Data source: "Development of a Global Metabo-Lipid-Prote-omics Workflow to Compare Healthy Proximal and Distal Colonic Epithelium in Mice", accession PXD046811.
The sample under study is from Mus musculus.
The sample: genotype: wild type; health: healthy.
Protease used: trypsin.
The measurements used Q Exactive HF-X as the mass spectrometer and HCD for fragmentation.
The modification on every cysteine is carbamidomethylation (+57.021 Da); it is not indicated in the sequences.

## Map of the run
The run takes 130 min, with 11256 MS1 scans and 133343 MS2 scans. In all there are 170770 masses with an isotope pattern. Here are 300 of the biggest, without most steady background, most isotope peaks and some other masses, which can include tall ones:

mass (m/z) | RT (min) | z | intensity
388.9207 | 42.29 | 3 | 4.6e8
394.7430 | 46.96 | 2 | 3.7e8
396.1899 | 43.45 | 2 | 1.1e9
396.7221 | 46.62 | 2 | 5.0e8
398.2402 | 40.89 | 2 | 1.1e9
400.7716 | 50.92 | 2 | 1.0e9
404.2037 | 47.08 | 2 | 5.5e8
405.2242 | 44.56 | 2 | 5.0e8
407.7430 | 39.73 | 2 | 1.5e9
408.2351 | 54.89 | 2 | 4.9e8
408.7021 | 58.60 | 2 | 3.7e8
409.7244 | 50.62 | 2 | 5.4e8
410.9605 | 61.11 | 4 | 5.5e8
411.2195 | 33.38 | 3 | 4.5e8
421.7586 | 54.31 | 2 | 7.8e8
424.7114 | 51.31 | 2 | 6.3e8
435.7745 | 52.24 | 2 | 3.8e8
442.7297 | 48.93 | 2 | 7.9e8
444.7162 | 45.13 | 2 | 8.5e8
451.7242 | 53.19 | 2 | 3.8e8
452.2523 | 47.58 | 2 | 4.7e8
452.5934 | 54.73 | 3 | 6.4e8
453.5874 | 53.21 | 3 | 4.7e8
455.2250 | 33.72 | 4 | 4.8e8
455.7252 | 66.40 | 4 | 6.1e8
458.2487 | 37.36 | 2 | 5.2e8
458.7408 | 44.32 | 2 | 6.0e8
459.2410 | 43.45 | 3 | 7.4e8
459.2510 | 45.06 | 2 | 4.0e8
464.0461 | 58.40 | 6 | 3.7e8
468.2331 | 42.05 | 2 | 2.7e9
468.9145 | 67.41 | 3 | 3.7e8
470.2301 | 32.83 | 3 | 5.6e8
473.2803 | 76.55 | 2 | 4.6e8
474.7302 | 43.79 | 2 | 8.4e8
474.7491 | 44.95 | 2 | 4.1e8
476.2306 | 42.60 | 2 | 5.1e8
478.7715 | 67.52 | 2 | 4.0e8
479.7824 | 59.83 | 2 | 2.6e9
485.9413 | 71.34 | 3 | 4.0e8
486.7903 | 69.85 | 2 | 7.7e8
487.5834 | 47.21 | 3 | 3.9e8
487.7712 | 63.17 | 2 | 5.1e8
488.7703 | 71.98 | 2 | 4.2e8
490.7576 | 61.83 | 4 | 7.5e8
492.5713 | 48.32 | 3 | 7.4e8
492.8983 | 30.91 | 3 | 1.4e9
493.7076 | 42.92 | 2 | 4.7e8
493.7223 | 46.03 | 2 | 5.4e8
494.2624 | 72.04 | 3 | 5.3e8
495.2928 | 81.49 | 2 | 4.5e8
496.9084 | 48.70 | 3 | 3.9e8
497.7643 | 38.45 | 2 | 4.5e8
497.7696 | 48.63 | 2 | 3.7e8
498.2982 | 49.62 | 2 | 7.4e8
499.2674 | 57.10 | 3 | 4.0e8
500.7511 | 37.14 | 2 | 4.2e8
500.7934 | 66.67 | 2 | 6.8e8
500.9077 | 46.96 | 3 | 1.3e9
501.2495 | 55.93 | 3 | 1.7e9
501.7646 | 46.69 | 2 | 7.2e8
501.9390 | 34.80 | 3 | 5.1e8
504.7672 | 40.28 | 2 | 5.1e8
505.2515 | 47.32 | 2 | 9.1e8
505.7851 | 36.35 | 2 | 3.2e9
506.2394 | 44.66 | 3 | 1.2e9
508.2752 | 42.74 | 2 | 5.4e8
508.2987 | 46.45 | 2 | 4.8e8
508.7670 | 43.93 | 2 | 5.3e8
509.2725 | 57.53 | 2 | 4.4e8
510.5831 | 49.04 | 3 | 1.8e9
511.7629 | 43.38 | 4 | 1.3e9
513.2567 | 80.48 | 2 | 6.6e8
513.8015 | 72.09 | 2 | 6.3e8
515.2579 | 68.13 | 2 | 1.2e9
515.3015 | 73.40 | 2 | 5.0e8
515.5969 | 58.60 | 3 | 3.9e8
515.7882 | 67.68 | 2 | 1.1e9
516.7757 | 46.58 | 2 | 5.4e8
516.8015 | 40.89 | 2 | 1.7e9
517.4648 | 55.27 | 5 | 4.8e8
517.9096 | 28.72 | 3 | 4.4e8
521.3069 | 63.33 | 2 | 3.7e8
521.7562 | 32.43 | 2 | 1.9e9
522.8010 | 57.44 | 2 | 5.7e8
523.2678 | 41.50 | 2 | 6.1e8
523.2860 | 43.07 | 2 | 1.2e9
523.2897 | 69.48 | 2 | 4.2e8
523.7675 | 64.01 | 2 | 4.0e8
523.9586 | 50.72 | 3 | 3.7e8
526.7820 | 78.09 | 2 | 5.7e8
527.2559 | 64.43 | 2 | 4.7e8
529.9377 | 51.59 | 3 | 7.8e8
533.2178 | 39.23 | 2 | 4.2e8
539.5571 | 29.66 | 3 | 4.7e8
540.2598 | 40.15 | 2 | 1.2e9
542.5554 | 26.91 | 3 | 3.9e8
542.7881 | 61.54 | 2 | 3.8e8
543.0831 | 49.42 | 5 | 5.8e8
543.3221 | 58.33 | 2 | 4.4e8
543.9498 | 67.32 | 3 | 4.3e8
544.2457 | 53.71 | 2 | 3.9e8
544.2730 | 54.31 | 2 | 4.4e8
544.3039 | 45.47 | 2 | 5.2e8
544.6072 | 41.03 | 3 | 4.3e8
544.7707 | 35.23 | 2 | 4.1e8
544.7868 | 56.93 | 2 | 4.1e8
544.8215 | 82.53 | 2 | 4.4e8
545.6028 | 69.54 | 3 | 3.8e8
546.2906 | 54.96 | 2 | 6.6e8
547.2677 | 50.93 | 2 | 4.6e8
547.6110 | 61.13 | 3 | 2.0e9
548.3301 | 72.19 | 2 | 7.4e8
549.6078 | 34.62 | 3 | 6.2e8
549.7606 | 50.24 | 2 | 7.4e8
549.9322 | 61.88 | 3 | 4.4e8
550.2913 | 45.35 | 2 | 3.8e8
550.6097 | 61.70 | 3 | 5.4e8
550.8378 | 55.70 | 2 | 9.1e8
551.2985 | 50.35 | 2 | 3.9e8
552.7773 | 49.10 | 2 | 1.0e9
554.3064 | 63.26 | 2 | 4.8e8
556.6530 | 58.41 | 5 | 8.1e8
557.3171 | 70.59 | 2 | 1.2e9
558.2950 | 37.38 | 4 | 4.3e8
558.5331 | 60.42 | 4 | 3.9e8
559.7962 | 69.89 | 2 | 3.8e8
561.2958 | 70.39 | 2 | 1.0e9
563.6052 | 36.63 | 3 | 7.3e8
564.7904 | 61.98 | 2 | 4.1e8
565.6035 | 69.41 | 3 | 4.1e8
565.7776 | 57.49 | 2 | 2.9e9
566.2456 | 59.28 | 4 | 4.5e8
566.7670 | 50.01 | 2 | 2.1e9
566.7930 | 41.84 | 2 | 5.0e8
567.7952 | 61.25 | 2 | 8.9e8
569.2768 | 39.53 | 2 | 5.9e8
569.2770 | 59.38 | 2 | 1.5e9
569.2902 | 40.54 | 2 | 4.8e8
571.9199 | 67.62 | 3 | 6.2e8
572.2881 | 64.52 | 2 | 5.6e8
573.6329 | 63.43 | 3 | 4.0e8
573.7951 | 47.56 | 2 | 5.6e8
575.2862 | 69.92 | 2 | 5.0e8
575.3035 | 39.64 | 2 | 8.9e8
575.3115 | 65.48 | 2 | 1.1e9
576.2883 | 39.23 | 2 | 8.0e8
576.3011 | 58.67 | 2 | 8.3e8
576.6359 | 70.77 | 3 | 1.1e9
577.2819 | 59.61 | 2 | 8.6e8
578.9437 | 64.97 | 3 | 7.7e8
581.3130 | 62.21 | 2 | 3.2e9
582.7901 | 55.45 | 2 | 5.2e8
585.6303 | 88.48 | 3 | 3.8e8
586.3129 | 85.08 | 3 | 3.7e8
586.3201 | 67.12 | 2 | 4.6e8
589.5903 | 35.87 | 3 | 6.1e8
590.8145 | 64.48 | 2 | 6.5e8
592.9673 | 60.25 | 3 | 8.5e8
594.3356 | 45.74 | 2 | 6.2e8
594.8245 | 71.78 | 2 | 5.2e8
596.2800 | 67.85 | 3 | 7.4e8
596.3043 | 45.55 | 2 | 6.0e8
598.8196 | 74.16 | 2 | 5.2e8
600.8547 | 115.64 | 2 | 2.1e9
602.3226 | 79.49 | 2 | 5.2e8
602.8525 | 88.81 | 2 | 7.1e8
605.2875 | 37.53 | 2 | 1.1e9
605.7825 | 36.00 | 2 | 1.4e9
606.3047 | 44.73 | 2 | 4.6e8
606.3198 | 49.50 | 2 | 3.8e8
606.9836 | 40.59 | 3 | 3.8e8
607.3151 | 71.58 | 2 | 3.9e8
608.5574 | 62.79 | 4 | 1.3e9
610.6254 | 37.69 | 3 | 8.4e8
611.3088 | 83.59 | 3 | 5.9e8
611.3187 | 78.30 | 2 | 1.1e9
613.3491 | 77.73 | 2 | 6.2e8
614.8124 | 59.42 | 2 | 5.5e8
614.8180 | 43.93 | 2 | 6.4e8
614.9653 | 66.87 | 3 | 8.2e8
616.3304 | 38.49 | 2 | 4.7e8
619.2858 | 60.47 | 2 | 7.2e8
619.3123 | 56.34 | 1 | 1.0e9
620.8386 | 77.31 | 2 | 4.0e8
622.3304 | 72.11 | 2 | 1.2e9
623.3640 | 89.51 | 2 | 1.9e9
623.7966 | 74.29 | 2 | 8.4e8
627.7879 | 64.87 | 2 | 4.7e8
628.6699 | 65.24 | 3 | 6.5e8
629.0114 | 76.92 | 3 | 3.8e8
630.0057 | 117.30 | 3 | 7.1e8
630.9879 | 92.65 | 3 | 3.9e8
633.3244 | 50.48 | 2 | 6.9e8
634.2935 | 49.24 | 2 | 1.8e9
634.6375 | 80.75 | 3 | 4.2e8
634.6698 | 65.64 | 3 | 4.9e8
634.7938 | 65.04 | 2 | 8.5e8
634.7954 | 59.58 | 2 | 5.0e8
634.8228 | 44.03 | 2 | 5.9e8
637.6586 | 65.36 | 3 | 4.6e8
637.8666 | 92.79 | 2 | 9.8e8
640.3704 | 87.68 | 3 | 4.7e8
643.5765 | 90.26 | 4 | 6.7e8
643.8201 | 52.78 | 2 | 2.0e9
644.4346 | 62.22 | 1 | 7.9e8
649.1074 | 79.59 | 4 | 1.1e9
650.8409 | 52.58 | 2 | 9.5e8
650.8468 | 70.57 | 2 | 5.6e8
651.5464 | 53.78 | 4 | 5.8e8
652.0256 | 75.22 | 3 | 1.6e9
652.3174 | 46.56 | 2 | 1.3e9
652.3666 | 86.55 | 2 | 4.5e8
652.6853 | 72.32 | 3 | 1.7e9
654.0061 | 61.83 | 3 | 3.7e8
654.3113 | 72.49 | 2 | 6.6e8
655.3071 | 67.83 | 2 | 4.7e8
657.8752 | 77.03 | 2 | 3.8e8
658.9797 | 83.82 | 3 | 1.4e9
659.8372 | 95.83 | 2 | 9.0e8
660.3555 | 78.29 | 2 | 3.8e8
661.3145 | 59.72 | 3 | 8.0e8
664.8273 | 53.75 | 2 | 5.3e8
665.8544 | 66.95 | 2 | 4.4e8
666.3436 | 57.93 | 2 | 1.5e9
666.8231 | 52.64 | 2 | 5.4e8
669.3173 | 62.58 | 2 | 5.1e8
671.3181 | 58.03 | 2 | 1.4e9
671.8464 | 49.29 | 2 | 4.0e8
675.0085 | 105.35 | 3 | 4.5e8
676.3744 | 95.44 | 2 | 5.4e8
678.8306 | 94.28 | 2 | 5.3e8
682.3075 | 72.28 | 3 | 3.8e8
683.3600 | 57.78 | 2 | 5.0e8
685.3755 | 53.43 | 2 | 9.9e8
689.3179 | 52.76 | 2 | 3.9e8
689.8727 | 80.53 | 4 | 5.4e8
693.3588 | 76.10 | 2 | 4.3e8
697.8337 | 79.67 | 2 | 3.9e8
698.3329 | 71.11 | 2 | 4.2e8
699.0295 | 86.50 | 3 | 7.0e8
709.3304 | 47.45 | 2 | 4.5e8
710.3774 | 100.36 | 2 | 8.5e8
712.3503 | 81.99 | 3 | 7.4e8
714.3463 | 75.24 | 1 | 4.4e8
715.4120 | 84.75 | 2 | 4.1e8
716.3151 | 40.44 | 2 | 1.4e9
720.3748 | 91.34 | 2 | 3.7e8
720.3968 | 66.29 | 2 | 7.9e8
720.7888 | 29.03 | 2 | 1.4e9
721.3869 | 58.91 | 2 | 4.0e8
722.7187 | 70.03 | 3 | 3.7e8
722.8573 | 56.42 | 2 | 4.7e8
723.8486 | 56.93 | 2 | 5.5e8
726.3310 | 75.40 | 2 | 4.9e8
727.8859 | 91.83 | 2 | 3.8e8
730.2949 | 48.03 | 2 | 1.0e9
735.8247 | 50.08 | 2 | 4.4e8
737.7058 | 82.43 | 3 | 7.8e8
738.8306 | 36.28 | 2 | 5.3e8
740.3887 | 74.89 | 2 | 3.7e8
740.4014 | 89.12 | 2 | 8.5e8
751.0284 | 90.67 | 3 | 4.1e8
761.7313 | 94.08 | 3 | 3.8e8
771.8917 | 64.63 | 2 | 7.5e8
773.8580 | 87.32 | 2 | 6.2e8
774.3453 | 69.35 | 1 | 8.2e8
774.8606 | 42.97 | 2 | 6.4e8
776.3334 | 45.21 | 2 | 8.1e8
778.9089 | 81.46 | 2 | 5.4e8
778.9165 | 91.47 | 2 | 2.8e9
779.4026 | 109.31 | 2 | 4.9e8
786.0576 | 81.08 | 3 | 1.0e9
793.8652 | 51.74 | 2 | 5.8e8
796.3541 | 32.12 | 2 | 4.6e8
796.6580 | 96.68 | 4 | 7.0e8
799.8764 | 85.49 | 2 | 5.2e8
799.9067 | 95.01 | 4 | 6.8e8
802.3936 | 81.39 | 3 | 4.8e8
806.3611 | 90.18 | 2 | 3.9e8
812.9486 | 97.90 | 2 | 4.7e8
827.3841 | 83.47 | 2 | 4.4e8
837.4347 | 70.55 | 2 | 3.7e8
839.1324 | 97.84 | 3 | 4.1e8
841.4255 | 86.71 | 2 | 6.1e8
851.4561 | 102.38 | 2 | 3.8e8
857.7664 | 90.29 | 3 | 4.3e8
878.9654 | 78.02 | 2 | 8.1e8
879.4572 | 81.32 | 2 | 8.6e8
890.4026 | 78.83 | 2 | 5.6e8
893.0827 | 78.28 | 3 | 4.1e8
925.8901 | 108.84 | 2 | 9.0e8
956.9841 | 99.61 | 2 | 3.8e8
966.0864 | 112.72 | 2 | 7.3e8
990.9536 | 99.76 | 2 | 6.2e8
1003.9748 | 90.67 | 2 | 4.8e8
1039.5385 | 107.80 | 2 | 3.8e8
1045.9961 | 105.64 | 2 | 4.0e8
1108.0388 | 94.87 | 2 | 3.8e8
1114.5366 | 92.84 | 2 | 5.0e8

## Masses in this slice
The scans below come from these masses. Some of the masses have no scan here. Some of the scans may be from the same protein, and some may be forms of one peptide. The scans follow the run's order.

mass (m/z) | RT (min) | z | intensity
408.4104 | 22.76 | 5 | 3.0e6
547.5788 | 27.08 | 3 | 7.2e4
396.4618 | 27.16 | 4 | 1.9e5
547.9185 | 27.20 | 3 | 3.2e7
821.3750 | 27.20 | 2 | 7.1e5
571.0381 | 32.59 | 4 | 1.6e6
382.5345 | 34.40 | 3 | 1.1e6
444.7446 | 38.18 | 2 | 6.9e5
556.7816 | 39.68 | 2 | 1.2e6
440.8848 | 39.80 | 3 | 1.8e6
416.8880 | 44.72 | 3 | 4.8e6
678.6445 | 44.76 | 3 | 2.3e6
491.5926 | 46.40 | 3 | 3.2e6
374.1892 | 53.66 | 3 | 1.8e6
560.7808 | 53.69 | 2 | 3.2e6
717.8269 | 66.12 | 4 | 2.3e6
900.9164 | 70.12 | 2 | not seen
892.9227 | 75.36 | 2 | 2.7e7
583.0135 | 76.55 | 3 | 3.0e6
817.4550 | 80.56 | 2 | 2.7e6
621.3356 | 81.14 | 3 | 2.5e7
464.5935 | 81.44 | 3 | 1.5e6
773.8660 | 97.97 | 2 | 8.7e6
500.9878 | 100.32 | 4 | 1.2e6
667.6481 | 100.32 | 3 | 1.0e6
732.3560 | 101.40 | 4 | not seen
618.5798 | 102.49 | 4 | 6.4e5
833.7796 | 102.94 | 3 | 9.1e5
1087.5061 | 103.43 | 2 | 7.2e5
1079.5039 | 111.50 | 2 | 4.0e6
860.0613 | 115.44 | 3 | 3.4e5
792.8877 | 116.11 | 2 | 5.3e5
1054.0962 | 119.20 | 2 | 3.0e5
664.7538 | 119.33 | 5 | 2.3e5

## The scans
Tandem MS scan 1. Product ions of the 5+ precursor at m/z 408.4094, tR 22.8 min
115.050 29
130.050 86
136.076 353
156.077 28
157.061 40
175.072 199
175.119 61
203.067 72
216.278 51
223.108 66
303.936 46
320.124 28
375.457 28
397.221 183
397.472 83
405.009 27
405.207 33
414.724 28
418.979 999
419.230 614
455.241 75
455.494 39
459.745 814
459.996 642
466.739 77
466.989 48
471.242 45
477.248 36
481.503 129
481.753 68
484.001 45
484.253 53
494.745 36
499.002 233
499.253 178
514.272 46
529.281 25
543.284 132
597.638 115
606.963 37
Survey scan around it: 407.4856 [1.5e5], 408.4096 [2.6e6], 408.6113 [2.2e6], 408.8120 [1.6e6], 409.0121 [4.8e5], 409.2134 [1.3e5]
Fragment matches: nothing assigned
Peptide call: none found

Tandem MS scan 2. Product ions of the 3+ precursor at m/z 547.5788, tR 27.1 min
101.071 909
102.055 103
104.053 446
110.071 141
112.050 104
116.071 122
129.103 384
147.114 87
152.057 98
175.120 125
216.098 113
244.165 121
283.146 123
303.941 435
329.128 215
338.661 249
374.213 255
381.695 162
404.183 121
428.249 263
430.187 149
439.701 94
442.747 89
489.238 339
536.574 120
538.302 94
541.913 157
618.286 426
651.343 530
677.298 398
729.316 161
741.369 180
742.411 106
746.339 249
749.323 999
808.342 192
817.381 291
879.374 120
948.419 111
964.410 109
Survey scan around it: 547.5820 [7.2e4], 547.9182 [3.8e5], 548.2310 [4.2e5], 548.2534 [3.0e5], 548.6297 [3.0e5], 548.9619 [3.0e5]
Fragment matches:
  175.120 y(1) +R
  374.213 y(3) +AQ
  489.238 y(4) +D
  618.286 y(5) +E
  746.339 y(6) +Q
  817.381 y(7) +A
  964.410 y(8) +M(+15.99)
  677.298 b(6)
  729.316 y(6)-NH3
  101.071 immonium Q
  102.055 immonium E
  104.053 immonium M
  110.071 immonium H
Peptide call: (-17.03)-QSVNHQM(+15.99)AQEDAQR
Estimated confidence: 0.90
Also possible: none in contention

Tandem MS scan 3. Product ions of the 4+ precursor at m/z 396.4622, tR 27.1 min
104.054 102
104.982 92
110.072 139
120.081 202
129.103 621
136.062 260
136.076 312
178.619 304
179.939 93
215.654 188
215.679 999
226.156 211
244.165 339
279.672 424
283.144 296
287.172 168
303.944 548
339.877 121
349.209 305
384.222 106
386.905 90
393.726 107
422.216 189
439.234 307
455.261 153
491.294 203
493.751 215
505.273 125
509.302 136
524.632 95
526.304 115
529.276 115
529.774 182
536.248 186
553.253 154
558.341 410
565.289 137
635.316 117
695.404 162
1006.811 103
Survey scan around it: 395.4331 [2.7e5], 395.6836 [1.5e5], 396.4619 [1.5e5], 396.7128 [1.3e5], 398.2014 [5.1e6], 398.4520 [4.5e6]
Fragment matches:
  244.165 y(2) +PK
  493.751 y(8)²⁺
  287.172 b(3) +KAS
  384.222 b(4) +P
  455.261 b(5) +A
  129.103 y(1)-H2O
  226.156 y(2)-H2O
  110.072 immonium H
Peptide call: KASPAAAGPHHWQPK
Estimated confidence: 0.90
Also possible: none in contention

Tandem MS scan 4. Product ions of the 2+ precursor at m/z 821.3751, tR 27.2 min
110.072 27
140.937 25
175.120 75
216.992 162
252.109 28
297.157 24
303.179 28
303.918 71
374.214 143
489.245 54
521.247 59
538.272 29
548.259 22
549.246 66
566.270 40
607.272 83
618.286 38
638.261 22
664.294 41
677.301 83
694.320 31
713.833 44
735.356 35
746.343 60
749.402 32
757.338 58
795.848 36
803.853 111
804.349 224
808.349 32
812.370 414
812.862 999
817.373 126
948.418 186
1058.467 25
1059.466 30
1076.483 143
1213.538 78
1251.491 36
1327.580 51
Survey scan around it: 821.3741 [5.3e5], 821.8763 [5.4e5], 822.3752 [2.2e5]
Compared with scan 2, the neutral mass is about 1.02 Da heavier. Recurring here: scan 2's y(1), y(3), y(4), y(5), y(6) and y(7).
Fragment matches:
  175.120 y(1) +R
  303.179 y(2) +Q
  374.214 y(3) +A
  489.245 y(4) +D
  618.286 y(5) +E
  746.343 y(6) +Q
  817.373 y(7) +A
  948.418 y(8) +M
  1076.483 y(9) +Q
  1213.538 y(10) +H
  607.272 y(10)²⁺
  1327.580 y(11) +N
  664.294 y(11)²⁺
  713.833 y(12)²⁺ +V
  757.338 y(13)²⁺ +S
  566.270 b(5)
  694.320 b(6) +Q
  1058.467 y(9)-H2O
  1059.466 y(9)-NH3
  297.157 b(3)-H2O
  548.259 b(5)-H2O
  549.246 b(5)-NH3
  677.301 b(6)-NH3
  808.349 b(7)-NH3
  1251.491 b(11)-NH3
  538.272 a(5)
  812.370 p-H2O²⁺
  812.862 p-NH3²⁺
  252.109 internal NH
  110.072 immonium H
Peptide call: QSVNHQMAQEDAQR
Estimated confidence: 0.99
Also possible: none in contention

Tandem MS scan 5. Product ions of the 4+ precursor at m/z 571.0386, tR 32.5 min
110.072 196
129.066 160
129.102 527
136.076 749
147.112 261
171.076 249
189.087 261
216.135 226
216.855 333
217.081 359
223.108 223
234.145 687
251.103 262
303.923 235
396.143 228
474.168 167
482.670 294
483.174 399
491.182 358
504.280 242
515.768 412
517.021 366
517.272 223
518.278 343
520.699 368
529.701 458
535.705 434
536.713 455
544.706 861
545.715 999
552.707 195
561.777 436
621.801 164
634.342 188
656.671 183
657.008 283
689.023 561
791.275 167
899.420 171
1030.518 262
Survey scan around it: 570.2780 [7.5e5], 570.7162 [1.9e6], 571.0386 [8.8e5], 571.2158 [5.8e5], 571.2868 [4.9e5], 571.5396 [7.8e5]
Fragment matches:
  1030.518 y(10)
  515.768 y(10)²⁺
  656.671 y(18)³⁺
  689.023 y(19)³⁺ +P
  517.021 y(19)⁴⁺
  217.081 b(2) +TD
  189.087 a(2)
  110.072 immonium H
  517.272 y(19)⁴⁺+i
  657.008 y(18)³⁺+i
Peptide call: TDPPKTHVTHHPGSEGDVTLR
Estimated confidence: 0.60
Also possible: none in contention

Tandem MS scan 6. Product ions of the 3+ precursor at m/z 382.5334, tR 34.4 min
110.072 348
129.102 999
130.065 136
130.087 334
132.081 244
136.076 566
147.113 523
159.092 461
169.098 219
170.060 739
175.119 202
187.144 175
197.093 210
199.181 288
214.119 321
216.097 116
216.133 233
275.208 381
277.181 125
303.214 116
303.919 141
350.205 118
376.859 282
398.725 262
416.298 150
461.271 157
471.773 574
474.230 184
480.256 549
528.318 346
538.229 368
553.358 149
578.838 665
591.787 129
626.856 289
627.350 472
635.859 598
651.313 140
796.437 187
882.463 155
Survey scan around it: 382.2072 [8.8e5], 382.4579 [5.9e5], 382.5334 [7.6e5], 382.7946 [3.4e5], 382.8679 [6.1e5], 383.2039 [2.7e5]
Fragment matches:
  175.119 y(1) +R
  303.214 y(2) +K
  416.298 y(3) +L
  553.358 y(4) +H
  277.181 y(4)²⁺
  796.437 y(6) +NE
  398.725 y(6)²⁺
  480.256 y(7)²⁺ +Y
  376.859 p-NH3³⁺
  110.072 immonium H
  136.076 immonium Y
  159.092 immonium W
Peptide call: WYNEHLKR
Estimated confidence: 0.99
Also possible: none in contention

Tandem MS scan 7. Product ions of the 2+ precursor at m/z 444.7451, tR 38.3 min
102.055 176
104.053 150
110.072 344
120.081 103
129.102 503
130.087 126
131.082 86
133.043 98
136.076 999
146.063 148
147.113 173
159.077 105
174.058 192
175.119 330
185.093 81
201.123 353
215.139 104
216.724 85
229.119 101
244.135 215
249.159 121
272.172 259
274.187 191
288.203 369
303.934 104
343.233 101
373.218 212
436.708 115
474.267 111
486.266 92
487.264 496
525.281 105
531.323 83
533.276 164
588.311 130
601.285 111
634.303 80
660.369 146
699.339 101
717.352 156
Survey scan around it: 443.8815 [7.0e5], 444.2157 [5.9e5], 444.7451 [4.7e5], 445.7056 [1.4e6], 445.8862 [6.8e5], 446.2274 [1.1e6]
Fragment matches:
  175.119 y(1) +R
  288.203 y(2) +I
  531.323 y(4) +KD
  660.369 y(5) +E
  229.119 b(2) +DL
  601.285 b(5) +EKD
  201.123 a(2)
  102.055 immonium E
Peptide call: DLEKDIR
Estimated confidence: 0.65
Also possible: none in contention

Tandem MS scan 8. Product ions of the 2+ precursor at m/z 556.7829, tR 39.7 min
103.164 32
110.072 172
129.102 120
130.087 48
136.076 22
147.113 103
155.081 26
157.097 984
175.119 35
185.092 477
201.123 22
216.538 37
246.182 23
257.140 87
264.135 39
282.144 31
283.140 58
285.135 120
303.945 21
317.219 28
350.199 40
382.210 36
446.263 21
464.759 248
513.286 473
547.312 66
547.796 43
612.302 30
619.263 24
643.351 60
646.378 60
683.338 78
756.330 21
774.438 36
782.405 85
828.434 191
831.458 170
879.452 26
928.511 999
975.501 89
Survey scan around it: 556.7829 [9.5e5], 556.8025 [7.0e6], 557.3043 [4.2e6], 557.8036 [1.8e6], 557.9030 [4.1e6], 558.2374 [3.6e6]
Fragment matches:
  175.119 y(1) +R
  643.351 y(7)
  828.434 y(10) +GGA
  975.501 y(11) +F
  285.135 b(2) +HF
  257.140 a(2)
  110.072 immonium H
Peptide call: HFGGAPGGLSGR
Estimated confidence: 0.90
Also possible: none in contention
Further peaks fit a co-eluting peptide: SPPGQVTEAVK/2 at m/z 556.80, with y(1) 147.113, b(2) 185.092, y(2) 246.182, b(3) 282.144, y(3) 317.219, y(4) 446.263, y(5) 547.312, y(6) 646.378, y(7) 774.438, y(8) 831.458, y(9) 928.511

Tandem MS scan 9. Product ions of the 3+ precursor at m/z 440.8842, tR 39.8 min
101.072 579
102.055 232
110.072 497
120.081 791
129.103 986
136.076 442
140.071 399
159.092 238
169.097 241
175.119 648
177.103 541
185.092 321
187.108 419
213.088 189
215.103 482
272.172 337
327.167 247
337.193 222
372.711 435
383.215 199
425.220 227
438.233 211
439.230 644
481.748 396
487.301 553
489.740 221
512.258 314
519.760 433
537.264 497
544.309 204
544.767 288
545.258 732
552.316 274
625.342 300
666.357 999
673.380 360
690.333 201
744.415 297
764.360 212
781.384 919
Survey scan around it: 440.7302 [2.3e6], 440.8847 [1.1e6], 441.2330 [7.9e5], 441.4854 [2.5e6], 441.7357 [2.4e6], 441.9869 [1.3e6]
Fragment matches:
  175.119 y(1) +R
  272.172 y(2) +P
  487.301 y(4) +SK
  673.380 y(5) +W
  337.193 y(5)²⁺
  744.415 y(6) +A
  372.711 y(6)²⁺
  438.233 y(7)²⁺ +M
  481.748 y(8)²⁺ +S
  537.264 y(9)-NH3²⁺
  213.088 b(2)-H2O
  102.055 a(1)
  101.072 immonium Q
  159.092 immonium W
Peptide call: ETQSMAWSKPR
Estimated confidence: 0.99
Also possible: none in contention

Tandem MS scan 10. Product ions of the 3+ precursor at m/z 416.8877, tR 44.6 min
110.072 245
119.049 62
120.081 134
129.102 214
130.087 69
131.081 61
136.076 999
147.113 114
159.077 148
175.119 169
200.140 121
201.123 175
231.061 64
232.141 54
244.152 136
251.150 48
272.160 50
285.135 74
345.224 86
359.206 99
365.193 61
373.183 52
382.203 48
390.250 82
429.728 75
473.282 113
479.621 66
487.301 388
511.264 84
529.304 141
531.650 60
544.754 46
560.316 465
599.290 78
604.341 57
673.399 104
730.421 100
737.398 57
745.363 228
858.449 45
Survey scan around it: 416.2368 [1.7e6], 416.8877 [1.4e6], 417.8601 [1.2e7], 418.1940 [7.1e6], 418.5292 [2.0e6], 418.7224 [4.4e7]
Fragment matches:
  147.113 y(1) +K
  390.250 y(3) +SR
  487.301 y(4) +P
  244.152 y(4)²⁺
  737.398 y(6) +SY
  511.264 y(8)²⁺ +HF
  365.193 b(3) +NIH
  599.290 b(5) +FS
  129.102 y(1)-H2O
  130.087 y(1)-NH3
  200.140 a(2)
  251.150 internal IH
  285.135 internal HF
  110.072 immonium H
  120.081 immonium F
  136.076 immonium Y
Peptide call: NIHFSYPSRK
Estimated confidence: 0.99
Also possible: none in contention
Further peaks fit a co-eluting peptide: TGLSQLGR/2 at m/z 416.24, with b(2) 159.077, y(1) 175.119, y(2) 232.141, b(3) 272.160, y(3) 345.224, y(4) 473.282, y(5) 560.316, y(6) 673.399, y(7) 730.421

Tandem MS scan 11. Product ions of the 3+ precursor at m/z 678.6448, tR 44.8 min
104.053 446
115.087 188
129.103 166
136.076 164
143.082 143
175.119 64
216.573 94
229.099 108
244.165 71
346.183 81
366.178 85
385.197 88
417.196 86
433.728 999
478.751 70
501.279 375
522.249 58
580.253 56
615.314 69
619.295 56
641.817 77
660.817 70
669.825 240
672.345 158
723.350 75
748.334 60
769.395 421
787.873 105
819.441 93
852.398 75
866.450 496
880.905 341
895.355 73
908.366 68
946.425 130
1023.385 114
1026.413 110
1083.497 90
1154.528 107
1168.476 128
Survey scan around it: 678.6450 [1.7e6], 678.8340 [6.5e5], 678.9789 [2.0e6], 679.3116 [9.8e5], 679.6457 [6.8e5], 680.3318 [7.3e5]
Fragment matches:
  175.119 y(1) +R
  501.279 y(5)
  615.314 y(6) +N
  672.345 y(7) +G
  769.395 y(8) +P
  385.197 y(8)²⁺
  866.450 y(9) +P
  433.728 y(9)²⁺
  1083.497 y(11) +GC
  1154.528 y(12) +A
  641.817 y(13)²⁺ +K
  723.350 y(14)²⁺ +Y
  787.873 y(15)²⁺ +E
  852.398 y(16)²⁺ +E
  880.905 y(17)²⁺ +G
  946.425 y(18)²⁺ +M
  143.082 b(2) +AA
  1168.476 b(11)
  115.087 a(2)
  366.178 internal PPGN
  104.053 immonium M
  136.076 immonium Y
Peptide call: AAMGEEYKAGCPPGNPTAGR
Estimated confidence: 0.99
Also possible: none in contention

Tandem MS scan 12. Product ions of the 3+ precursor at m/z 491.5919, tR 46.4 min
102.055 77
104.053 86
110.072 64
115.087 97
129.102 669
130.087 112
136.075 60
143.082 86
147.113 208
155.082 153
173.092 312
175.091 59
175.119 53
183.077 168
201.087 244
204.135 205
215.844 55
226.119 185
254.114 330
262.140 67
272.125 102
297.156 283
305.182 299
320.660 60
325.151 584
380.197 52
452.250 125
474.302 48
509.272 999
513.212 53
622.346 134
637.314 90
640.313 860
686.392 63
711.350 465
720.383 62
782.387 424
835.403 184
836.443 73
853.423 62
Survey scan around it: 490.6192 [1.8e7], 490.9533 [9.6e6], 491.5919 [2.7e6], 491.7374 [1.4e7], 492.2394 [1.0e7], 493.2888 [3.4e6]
Fragment matches:
  175.119 y(1) +R
  474.302 y(4) +VSL
  637.314 y(11)²⁺
  102.055 immonium E
  110.072 immonium H
Peptide call: AKGNEQSFHVSLR
Estimated confidence: 0.90
Also possible: none in contention
Further peaks fit a co-eluting peptide: EAAAMGFTGK/2 at m/z 491.74, with y(1) 147.113, b(2) 201.087, y(2) 204.135, b(3) 272.125, y(3) 305.182, y(4) 452.250, y(5) 509.272, y(6) 640.313, y(7) 711.350, y(8) 782.387, y(9) 853.423

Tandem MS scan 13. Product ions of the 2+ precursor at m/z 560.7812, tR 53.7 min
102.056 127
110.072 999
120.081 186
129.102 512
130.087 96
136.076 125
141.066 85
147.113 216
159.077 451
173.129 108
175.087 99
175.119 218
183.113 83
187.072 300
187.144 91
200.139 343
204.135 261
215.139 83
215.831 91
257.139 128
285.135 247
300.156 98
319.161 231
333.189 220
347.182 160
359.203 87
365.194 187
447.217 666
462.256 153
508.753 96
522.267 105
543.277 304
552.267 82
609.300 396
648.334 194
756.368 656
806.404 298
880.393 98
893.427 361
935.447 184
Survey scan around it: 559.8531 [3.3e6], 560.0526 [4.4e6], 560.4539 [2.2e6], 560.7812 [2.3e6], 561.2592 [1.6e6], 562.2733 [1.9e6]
Against scan 10, the neutral mass is about 128.09 Da lighter. Recurring here: scan 10's b(3). Shifted by that mass, divided by the ion's charge: scan 10's y(4) to 359.203 (y(3) here), y(6) to 609.300 (y(5) here), y(8)²⁺ to 447.217 (y(7)²⁺ here).
Fragment matches:
  175.119 y(1) +R
  359.203 y(3) +PS
  522.267 y(4) +Y
  609.300 y(5) +S
  756.368 y(6) +F
  893.427 y(7) +H
  447.217 y(7)²⁺
  365.194 b(3) +NIH
  347.182 b(3)-H2O
  200.139 a(2)
  552.267 p-NH3²⁺
  257.139 internal HF-CO
  285.135 internal HF
  110.072 immonium H
  120.081 immonium F
  136.076 immonium Y
Peptide call: NIHFSYPSR
Estimated confidence: 0.99
Also possible: none in contention

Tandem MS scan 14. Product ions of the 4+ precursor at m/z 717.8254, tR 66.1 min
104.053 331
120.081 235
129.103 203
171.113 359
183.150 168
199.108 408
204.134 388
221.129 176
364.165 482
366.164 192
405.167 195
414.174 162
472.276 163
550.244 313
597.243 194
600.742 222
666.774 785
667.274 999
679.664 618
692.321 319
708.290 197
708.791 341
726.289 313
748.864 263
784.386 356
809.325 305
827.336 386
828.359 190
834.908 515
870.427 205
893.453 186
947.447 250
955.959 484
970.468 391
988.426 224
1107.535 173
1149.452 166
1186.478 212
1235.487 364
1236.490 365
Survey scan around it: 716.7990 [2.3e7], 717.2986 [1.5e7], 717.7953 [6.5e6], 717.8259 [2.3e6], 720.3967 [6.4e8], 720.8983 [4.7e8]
Fragment matches:
  893.453 y(8)
  692.321 y(12)²⁺
  748.864 y(13)²⁺ +I
  784.386 y(14)²⁺ +A
  834.908 y(15)²⁺ +T
  870.427 y(16)²⁺ +A
  955.959 y(18)²⁺ +GN
  597.243 b(5)
  726.289 b(6) +E
  827.336 b(7) +T
  414.174 b(7)²⁺
  600.742 b(11)²⁺
  988.426 b(18)²⁺
  947.447 y(18)-NH3²⁺
  809.325 b(7)-H2O
  405.167 b(7)-H2O²⁺
  104.053 immonium M
Peptide call: HLDACETMGNATAICSDKTGTLTMNR
Estimated confidence: 0.90
Also possible: none in contention

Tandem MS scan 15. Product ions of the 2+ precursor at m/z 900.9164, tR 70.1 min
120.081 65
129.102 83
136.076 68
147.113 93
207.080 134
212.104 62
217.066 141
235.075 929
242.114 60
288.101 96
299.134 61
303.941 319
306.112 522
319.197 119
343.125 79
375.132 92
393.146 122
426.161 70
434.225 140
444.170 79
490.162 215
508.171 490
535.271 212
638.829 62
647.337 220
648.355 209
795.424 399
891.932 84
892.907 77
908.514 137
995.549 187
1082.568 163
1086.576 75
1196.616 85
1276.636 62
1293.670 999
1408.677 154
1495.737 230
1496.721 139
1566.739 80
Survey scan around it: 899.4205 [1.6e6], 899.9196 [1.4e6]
Fragment matches:
  147.113 y(1) +K
  319.197 y(3) +TA
  434.225 y(4) +D
  535.271 y(5) +T
  648.355 y(6) +L
  795.424 y(7) +F
  908.514 y(8) +I
  995.549 y(9) +S
  1082.568 y(10) +S
  1196.616 y(11) +N
  1293.670 y(12) +P
  647.337 y(12)²⁺
  1408.677 y(13) +D
  1495.737 y(14) +S
  235.075 b(2) +M(+15.99)S
  306.112 b(3) +A
  393.146 b(4) +S
  508.171 b(5) +D
  129.102 y(1)-H2O
  1276.636 y(12)-NH3
  638.829 y(12)-NH3²⁺
  217.066 b(2)-H2O
  242.114 b(3)-CH4SO
  288.101 b(3)-H2O
  375.132 b(4)-H2O
  444.170 b(5)-CH4SO
  490.162 b(5)-H2O
  207.080 a(2)
  212.104 internal PN
  299.134 internal PNS
  120.081 immonium F
Peptide call: M(+15.99)SASDPNSSIFLTDTAK
Estimated confidence: 0.99
Also possible: none in contention

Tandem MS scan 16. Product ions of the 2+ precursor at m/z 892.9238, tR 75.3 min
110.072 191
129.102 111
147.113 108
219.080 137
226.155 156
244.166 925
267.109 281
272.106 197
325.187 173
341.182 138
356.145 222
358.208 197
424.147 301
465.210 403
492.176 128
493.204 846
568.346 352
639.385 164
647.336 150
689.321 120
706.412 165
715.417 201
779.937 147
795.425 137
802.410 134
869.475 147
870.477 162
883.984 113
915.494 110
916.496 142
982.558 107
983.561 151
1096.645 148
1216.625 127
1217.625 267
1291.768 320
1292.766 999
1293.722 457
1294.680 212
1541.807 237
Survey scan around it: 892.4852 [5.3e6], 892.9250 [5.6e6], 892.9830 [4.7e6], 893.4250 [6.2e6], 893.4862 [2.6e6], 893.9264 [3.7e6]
Relative to scan 15, this peptide measures about 15.99 Da lighter. Recurring here: scan 15's y(1), y(7) and y(12)²⁺. Shifted by that mass: scan 15's b(5) to 492.176.
Fragment matches:
  147.113 y(1) +K
  795.425 y(7)
  647.336 y(12)²⁺
  219.080 b(2) +MS
  492.176 b(5) +ASD
  129.102 y(1)-H2O
  272.106 b(3)-H2O
Peptide call: MSASDPNSSIFLTDTAK
Estimated confidence: 0.90
Also possible: none in contention

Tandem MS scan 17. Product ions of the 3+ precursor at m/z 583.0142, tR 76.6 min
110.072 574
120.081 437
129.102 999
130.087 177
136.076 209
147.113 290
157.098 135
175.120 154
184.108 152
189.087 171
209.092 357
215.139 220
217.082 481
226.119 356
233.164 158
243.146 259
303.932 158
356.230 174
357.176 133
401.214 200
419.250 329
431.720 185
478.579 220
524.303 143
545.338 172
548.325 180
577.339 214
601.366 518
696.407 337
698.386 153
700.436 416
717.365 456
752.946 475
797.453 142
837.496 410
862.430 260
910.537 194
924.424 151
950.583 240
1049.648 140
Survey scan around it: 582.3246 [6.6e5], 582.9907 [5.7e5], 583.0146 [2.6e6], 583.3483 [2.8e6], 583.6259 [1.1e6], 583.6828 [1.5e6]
Fragment matches:
  147.113 y(1) +K
  601.366 y(6)
  700.436 y(7) +V
  837.496 y(8) +H
  419.250 y(8)²⁺
  950.583 y(9) +I
  1049.648 y(10) +V
  696.407 y(13)²⁺ +DQV
  752.946 y(14)²⁺ +L
  243.146 b(2) +NK
  356.230 b(3) +L
  698.386 b(6) +DQV
  797.453 b(7) +V
  910.537 b(8) +I
  524.303 b(9)²⁺ +H
  129.102 y(1)-H2O
  130.087 y(1)-NH3
  226.119 b(2)-NH3
  577.339 p-NH3³⁺
  157.098 internal VG
  357.176 internal LDQ
  110.072 immonium H
Peptide call: NKLDQVVIHVGALNVK
Estimated confidence: 0.99
Also possible: none in contention

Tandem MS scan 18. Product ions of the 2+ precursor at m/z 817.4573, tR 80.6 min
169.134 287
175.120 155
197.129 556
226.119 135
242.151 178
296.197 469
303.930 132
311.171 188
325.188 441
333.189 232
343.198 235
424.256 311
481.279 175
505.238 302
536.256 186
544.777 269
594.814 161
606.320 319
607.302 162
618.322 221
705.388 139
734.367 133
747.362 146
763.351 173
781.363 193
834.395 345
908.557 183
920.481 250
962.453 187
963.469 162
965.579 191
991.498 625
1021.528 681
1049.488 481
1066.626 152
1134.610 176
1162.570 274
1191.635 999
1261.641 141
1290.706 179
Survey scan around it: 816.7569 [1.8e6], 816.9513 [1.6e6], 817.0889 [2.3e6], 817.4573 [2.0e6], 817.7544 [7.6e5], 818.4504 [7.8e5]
Fragment matches: nothing assigned
Peptide call: unidentified
Seems to contain ions of: GALTVGITNTVGSSISR/2 at m/z 816.95, with y(1) 175.120, b(3) 242.151, b(4) 343.198, y(6) 606.320, y(7) 705.388, y(9) 920.481, y(10) 1021.528, y(11) 1134.610, y(12) 1191.635, y(13) 1290.706

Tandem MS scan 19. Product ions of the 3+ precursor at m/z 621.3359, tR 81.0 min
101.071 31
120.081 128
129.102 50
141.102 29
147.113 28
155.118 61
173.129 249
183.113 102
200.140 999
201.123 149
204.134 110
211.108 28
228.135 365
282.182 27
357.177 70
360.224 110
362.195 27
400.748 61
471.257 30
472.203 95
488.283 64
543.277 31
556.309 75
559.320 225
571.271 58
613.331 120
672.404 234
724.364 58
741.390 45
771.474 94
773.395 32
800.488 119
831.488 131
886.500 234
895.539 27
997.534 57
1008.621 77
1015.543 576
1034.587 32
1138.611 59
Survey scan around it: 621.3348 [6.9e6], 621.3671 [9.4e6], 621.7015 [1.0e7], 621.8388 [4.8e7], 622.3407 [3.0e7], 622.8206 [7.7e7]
Fragment matches:
  147.113 y(1) +K
  800.488 y(7)
  400.748 y(7)²⁺
  1034.587 y(9) +SF
  201.123 b(2) +VT
  543.277 b(5) +VQD
  129.102 y(1)-H2O
  773.395 y(14)-NH3²⁺
  183.113 b(2)-H2O
  282.182 b(3)-H2O
  173.129 a(2)
  101.071 immonium Q
  120.081 immonium F
Peptide call: VTVQDGDLSFPLESVKK
Estimated confidence: 0.90
Also possible: none in contention

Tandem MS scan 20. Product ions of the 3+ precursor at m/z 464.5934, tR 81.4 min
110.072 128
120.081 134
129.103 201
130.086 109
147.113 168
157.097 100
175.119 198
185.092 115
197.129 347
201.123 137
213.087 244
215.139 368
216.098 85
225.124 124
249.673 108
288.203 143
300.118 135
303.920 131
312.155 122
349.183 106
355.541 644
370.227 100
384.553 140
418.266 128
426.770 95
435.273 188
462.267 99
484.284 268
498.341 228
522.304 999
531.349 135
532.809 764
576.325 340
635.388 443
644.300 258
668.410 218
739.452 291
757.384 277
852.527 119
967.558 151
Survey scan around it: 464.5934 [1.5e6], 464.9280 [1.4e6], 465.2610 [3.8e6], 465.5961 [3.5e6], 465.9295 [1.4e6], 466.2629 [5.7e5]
Fragment matches:
  175.119 y(1) +R
  288.203 y(2) +L
  435.273 y(3) +F
  522.304 y(4) +S
  635.388 y(5) +I
  216.098 b(2) +SQ
  644.300 b(6)
  757.384 b(7) +L
  120.081 immonium F
Peptide call: SQNKDALISFLR
Estimated confidence: 0.99
Also possible: none in contention
Further peaks fit a co-eluting peptide: ELSPDIAHLASLK/3 at m/z 465.26, with y(1) 147.113, y(4) 418.266, y(5) 531.349, y(6) 668.410, y(8) 852.527, y(9) 967.558

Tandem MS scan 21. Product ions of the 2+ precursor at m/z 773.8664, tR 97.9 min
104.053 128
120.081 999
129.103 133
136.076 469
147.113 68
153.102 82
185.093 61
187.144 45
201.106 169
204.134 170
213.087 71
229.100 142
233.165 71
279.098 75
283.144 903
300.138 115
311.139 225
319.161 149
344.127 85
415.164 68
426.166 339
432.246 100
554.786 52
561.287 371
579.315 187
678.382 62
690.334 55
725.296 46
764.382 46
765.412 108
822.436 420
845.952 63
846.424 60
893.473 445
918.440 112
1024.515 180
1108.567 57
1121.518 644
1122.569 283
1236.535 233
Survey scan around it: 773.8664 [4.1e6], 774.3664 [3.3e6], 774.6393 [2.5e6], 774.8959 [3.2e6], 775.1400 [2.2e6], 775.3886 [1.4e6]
Fragment matches:
  147.113 y(1) +K
  204.134 y(2) +G
  319.161 y(3) +D
  432.246 y(4) +L
  579.315 y(5) +F
  678.382 y(6) +V
  765.412 y(7) +S
  822.436 y(8) +G
  893.473 y(9) +A
  1024.515 y(10) +M
  561.287 y(11)²⁺ +P
  311.139 b(2) +FY
  426.166 b(3) +D
  725.296 b(6) +PMA
  129.103 y(1)-H2O
  283.144 a(2)
  185.093 internal DP-CO
  201.106 internal PM-CO
  213.087 internal DP
  229.100 internal PM
  279.098 internal YD
  300.138 internal PMA
  344.127 internal DPM
  415.164 internal DPMA
  104.053 immonium M
  120.081 immonium F
  136.076 immonium Y
Peptide call: FYDPMAGSVFLDGK
Estimated confidence: 0.99
Also possible: none in contention

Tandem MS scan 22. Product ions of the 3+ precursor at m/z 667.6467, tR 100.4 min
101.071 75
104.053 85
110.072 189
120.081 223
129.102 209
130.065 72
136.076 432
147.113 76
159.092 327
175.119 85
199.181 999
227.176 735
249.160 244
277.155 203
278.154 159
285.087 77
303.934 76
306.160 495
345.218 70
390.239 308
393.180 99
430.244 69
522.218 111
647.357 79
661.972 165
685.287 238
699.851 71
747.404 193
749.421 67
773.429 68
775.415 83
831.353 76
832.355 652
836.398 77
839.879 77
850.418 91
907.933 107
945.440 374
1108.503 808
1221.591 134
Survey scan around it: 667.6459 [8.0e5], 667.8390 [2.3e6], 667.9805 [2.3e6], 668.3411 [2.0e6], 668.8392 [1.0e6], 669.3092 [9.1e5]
Fragment matches:
  175.119 y(1) +R
  306.160 y(2) +M
  647.357 y(5) +LLD
  775.415 y(6) +Q
  699.851 y(11)²⁺
  850.418 y(14)²⁺ +DSV
  907.933 y(15)²⁺ +D
  839.879 b(14)-NH3²⁺
  661.972 p-NH3³⁺
  101.071 immonium Q
  104.053 immonium M
  110.072 immonium H
  120.081 immonium F
  159.092 immonium W
Peptide call: WDDSVTHTFHQLLDMR
Estimated confidence: 0.90
Also possible: none in contention
Further peaks fit a co-eluting peptide: ILYLFYEDMK/2 at m/z 667.84, with y(1) 147.113, b(2) 227.176, y(2) 278.154, b(3) 390.239, y(3) 393.180, y(5) 685.287, y(6) 832.355, y(7) 945.440, y(8) 1108.503, y(9) 1221.591

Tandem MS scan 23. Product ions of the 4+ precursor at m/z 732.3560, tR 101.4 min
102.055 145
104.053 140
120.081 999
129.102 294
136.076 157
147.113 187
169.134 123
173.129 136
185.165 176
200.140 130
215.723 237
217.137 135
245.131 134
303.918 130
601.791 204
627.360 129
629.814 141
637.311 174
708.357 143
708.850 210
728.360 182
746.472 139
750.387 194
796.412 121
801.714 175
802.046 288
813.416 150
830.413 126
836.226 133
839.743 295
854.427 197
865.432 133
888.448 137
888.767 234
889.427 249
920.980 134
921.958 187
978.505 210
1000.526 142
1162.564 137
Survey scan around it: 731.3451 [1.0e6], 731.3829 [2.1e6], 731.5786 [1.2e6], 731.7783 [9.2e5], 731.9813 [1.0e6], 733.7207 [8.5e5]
Fragment matches:
  147.113 y(1) +K
  1162.564 y(10)
  854.427 y(15)²⁺
  796.412 b(7)
  129.102 y(1)-H2O
  200.140 y(2)-H2O
  102.055 immonium E
  104.053 immonium M
  120.081 immonium F
  136.076 immonium Y
Peptide call: (-17.03)-QVQRPGFFM(+15.99)EPTVFTGVEDHMYLAK
Estimated confidence: 0.55
Also possible: none in contention

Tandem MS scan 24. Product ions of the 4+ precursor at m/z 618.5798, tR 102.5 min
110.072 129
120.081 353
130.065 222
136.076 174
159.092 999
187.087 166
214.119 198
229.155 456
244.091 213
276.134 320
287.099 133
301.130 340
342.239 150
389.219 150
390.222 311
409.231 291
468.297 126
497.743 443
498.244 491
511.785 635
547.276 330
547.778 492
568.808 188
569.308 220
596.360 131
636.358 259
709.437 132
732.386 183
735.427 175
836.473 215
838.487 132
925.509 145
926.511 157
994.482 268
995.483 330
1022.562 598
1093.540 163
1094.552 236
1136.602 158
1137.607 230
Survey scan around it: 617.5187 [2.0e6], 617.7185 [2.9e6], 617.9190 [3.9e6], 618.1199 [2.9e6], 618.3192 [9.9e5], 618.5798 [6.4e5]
Fragment matches:
  409.231 y(3) +PHR
  636.358 y(5) +NL
  735.427 y(6) +V
  836.473 y(7) +T
  1022.562 y(8) +W
  511.785 y(8)²⁺
  301.130 b(3) +GGW
  110.072 immonium H
  136.076 immonium Y
  159.092 immonium W
Peptide call: GGWVYVLHPTPELWTVNLPHR
Estimated confidence: 0.90
Also possible: none in contention
Further peaks fit a co-eluting peptide: KGHFYVFDVLDQDGNIVNPSEIQAHLK/5 at m/z 617.52, with y(4) 468.297, y(6) 709.437, b(6) 732.386, y(8) 925.509, b(8) 994.482, y(10) 1136.602

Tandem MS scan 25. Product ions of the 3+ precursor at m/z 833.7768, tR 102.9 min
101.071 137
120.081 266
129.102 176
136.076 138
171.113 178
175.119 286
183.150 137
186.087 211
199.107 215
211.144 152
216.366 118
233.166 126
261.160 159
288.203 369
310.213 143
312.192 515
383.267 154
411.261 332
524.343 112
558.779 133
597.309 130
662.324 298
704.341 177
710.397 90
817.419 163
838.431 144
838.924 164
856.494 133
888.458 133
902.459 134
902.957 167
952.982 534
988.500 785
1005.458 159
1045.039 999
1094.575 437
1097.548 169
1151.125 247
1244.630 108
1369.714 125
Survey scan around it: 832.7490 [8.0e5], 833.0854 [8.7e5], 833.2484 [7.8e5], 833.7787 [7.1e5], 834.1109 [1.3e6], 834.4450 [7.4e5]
Fragment matches:
  175.119 y(1) +R
  838.431 y(13)²⁺
  902.459 y(14)²⁺ +Q
  952.982 y(15)²⁺ +T
  988.500 y(16)²⁺ +A
  1045.039 y(17)²⁺ +L
  1094.575 y(18)²⁺ +V
  1151.125 y(19)²⁺ +L
  199.107 b(2) +TP
  312.192 b(3) +L
  411.261 b(4) +V
  524.343 b(5) +L
  1097.548 b(10)-H2O
  171.113 a(2)
  383.267 a(4)
  183.150 internal PL-CO
  211.144 internal PL
  310.213 internal PLV
  101.071 immonium Q
  902.957 y(14)²⁺+i
Peptide call: TPLVLATQMCRPTICQLLIDR
Estimated confidence: 0.90
Also possible: none in contention

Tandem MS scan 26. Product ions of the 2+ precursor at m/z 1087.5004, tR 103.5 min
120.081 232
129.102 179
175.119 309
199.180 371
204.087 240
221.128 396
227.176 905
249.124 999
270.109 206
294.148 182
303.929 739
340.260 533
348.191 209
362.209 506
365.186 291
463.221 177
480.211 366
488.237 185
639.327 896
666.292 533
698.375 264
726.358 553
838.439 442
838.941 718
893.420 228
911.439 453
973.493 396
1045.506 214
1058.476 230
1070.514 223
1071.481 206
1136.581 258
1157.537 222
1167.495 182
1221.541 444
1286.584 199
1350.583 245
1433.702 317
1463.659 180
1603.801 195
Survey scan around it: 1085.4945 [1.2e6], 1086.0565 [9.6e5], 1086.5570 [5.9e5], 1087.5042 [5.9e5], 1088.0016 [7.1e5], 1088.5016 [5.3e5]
Fragment matches:
  175.119 y(1) +R
  639.327 y(5)
  726.358 y(6) +S
  911.439 y(8) +GQ
  1058.476 y(9) +M(+15.99)
  1221.541 y(10) +Y
  1350.583 y(11) +E
  1463.659 y(12) +L
  249.124 b(2) +TF
  362.209 b(3) +I
  1157.537 y(10)-CH4SO
  1286.584 y(11)-CH4SO
  221.128 a(2)
  348.191 internal IFS
  463.221 internal IFSD
  120.081 immonium F
Peptide call: TFIFSDLEYM(+15.99)GQSPGFYR
Estimated confidence: 0.99
Also possible: none in contention

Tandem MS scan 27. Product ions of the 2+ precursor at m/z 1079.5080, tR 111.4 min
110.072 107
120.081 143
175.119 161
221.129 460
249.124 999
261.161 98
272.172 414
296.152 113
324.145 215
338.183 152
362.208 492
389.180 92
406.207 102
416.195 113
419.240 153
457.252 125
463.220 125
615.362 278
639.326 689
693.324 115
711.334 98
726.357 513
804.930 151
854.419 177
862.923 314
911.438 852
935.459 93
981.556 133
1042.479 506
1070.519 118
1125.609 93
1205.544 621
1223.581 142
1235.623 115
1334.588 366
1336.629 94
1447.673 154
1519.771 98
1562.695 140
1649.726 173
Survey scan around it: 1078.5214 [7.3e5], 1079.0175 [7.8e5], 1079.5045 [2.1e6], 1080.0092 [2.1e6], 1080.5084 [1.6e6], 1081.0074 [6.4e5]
Against scan 26, this peptide measures about 15.98 Da lighter. Recurring here: that scan's b(2), b(3), y(1), y(5), y(6) and y(8). Shifted by that mass: scan 26's y(9) to 1042.479, y(10) to 1205.544, y(11) to 1334.588, y(12) to 1447.673.
Fragment matches:
  175.119 y(1) +R
  338.183 y(2) +Y
  639.326 y(5) +PGF
  726.357 y(6) +S
  854.419 y(7) +Q
  911.438 y(8) +G
  1042.479 y(9) +M
  1205.544 y(10) +Y
  1334.588 y(11) +E
  1447.673 y(12) +L
  1562.695 y(13) +D
  1649.726 y(14) +S
  249.124 b(2) +TF
  362.208 b(3) +I
  711.334 b(6) +FSD
  693.324 b(6)-H2O
  935.459 b(8)-H2O
  221.129 a(2)
  261.161 internal FI
  389.180 internal SPGF
  463.220 internal IFSD
  120.081 immonium F
Peptide call: TFIFSDLEYMGQSPGFYR
Estimated confidence: 0.90
Also possible: none in contention

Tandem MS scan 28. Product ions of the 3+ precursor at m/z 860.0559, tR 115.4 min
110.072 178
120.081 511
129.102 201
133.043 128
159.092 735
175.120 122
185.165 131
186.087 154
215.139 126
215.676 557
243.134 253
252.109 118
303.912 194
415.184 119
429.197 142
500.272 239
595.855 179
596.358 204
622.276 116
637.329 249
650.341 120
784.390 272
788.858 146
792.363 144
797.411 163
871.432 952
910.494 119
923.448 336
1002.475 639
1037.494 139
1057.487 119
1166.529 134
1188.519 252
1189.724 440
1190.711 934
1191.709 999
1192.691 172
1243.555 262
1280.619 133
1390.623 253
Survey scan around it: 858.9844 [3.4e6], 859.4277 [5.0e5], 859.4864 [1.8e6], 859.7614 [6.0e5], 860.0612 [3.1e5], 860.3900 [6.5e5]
Fragment matches:
  175.120 y(1) +R
  637.329 y(5)
  784.390 y(6) +F
  871.432 y(7) +S
  1002.475 y(8) +M
  186.087 b(2) +AN
  1057.487 b(9)
  1243.555 b(11) +GE
  622.276 b(11)²⁺
  1390.623 b(12) +F
  788.858 b(13)²⁺ +W
  1188.519 y(19)-NH3²⁺
  215.139 internal LT
  120.081 immonium F
  159.092 immonium W
Peptide call: ANLTERQEDGEFWMSFSDFLR
Estimated confidence: 0.90
Also possible: none in contention

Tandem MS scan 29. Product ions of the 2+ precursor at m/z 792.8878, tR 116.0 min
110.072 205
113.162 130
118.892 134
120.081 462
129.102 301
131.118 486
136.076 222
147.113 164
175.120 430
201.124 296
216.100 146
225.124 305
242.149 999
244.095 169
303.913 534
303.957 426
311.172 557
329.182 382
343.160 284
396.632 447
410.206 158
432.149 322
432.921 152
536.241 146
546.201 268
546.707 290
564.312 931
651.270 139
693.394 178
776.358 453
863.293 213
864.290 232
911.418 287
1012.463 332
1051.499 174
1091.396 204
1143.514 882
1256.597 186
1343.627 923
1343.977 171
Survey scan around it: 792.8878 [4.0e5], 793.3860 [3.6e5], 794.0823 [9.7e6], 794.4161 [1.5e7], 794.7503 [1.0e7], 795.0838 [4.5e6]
Fragment matches:
  147.113 y(1) +K
  536.241 y(4) +EME
  651.270 y(5) +D
  911.418 y(7) +FL
  1012.463 y(8) +T
  1143.514 y(9) +M
  1256.597 y(10) +I
  1343.627 y(11) +S
  242.149 b(2) +LQ
  329.182 b(3) +S
  129.102 y(1)-H2O
  225.124 b(2)-NH3
  311.172 b(3)-H2O
  201.124 internal SI
  216.100 internal QS
  120.081 immonium F
Peptide call: LQSIMTFLDEMEK
Estimated confidence: 0.99
Also possible: none in contention

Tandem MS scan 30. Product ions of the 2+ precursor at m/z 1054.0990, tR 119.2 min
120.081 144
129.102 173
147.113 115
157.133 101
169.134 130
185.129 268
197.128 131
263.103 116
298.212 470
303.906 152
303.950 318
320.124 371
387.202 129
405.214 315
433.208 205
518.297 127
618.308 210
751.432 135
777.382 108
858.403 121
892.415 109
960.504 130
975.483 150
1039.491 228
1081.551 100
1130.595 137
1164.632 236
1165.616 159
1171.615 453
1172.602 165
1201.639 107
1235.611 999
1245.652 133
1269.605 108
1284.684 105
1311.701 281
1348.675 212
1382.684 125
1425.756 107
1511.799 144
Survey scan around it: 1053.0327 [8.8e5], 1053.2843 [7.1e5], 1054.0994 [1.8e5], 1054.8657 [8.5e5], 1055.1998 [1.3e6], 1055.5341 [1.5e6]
Fragment matches:
  147.113 y(1) +K
  751.432 y(6)
  1164.632 y(10)
  1311.701 y(11) +F
  1511.799 y(13) +SL
  185.129 b(2) +LA
  298.212 b(3) +L
  129.102 y(1)-H2O
  157.133 a(2)
  405.214 internal SLFG
  120.081 immonium F
Peptide call: LALIGQSLFGQEVYSQLLK
Estimated confidence: 0.90
Also possible: none in contention

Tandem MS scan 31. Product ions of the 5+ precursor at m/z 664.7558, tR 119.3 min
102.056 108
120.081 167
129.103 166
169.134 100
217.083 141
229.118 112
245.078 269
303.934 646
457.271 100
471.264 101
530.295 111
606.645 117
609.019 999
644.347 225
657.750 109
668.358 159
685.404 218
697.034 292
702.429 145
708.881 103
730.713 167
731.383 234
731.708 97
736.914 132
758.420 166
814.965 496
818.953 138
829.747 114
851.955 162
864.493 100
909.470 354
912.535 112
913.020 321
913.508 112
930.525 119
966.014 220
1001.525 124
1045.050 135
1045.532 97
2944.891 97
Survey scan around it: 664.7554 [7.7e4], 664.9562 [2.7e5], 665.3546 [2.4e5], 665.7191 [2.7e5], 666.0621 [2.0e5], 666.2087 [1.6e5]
Fragment matches:
  736.914 y(13)²⁺
  851.955 y(15)²⁺ +TE
  909.470 y(16)²⁺ +D
  606.645 y(16)³⁺
  966.014 y(17)²⁺ +L
  644.347 y(17)³⁺
  1001.525 y(18)²⁺ +A
  1045.050 y(19)²⁺ +S
  697.034 y(19)³⁺
  730.713 y(20)³⁺ +T
  702.429 b(6)
  930.525 b(8) +LD
  530.295 b(9)²⁺ +E
  731.383 b(20)³⁺
  471.264 y(4)-H2O
  685.404 b(6)-NH3
  912.535 b(8)-H2O
  913.508 b(8)-NH3
  102.056 immonium E
Peptide call: QPHILLLDEATSALDTESEKVVQEALDKAR
Estimated confidence: 0.90
Also possible: none in contention

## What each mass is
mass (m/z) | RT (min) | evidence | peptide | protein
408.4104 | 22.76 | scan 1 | unlabelled | -
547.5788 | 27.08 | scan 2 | (-17.03)-QSVNHQM(+15.99)AQEDAQR | Anxa7
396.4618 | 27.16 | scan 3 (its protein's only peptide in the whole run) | KASPAAAGPHHWQPK | Fam83g (rests on one peptide)
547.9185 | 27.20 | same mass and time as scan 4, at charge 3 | QSVNHQMAQEDAQR | Anxa7
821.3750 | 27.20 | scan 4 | QSVNHQMAQEDAQR | Anxa7
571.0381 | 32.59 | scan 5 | TDPPKTHVTHHPGSEGDVTLR (uncertain) | H2-Q10, if the peptide is right
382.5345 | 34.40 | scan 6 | WYNEHLKR | Dis3
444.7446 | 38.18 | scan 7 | DLEKDIR (uncertain) | Anxa7, if the peptide is right
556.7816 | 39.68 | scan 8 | HFGGAPGGLSGR | Arhgef10l
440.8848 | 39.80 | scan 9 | ETQSMAWSKPR | Timm23
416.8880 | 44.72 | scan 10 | NIHFSYPSRK | Abcb1a
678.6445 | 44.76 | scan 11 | AAMGEEYKAGCPPGNPTAGR | Wars1
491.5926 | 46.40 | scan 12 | AKGNEQSFHVSLR | H2-Q10
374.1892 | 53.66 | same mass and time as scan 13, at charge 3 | NIHFSYPSR | Abcb1a
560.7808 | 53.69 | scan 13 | NIHFSYPSR | Abcb1a
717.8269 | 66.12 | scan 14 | HLDACETMGNATAICSDKTGTLTMNR | Atp2b1 (or a close relative)
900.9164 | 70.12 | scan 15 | M(+15.99)SASDPNSSIFLTDTAK | Wars1
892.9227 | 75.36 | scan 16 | MSASDPNSSIFLTDTAK | Wars1
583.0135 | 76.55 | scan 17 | NKLDQVVIHVGALNVK | Npl
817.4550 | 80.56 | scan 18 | unlabelled | -
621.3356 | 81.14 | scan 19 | VTVQDGDLSFPLESVKK | Guca2a
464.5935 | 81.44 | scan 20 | SQNKDALISFLR | Npl
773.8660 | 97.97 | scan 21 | FYDPMAGSVFLDGK | Abcb1a (or a close relative)
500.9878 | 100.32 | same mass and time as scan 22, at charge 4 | WDDSVTHTFHQLLDMR | Mrpl38
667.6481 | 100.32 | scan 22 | WDDSVTHTFHQLLDMR | Mrpl38
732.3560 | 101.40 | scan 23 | (-17.03)-QVQRPGFFM(+15.99)EPTVFTGVEDHMYLAK (uncertain) | Aldh1l2, if the peptide is right
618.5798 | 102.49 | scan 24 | GGWVYVLHPTPELWTVNLPHR | Trmt61a
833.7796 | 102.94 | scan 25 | TPLVLATQMCRPTICQLLIDR | Uaca
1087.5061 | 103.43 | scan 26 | TFIFSDLEYM(+15.99)GQSPGFYR | Wars1
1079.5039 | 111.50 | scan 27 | TFIFSDLEYMGQSPGFYR | Wars1
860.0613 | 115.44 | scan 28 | ANLTERQEDGEFWMSFSDFLR | Capn2
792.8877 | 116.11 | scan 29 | LQSIMTFLDEMEK | Cep131
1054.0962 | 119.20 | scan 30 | LALIGQSLFGQEVYSQLLK | Aldh1l2
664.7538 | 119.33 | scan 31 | QPHILLLDEATSALDTESEKVVQEALDKAR | Abcb1a (or a close relative)

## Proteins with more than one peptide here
- Scans 10, 13, 21 and 31: 4 peptides of ATP-dependent translocase ABCB1 (Abcb1a, P21447). These scans cover residues 392-401, 1082-1095 and 1189-1218 of its 1276 residues. 2 of the peptides could also come from a close relative.
- Scans 11, 15, 16, 26 and 27: 3 peptides of Tryptophan--tRNA ligase, cytoplasmic (Wars1, P32921). These scans cover residues 56-75, 236-253 and 354-370 of its 481 residues.
- Scans 17 and 20: 2 peptides of N-acetylneuraminate lyase (Npl, Q9DCJ9). These scans cover residues 76-91 and 118-129 of its 320 residues.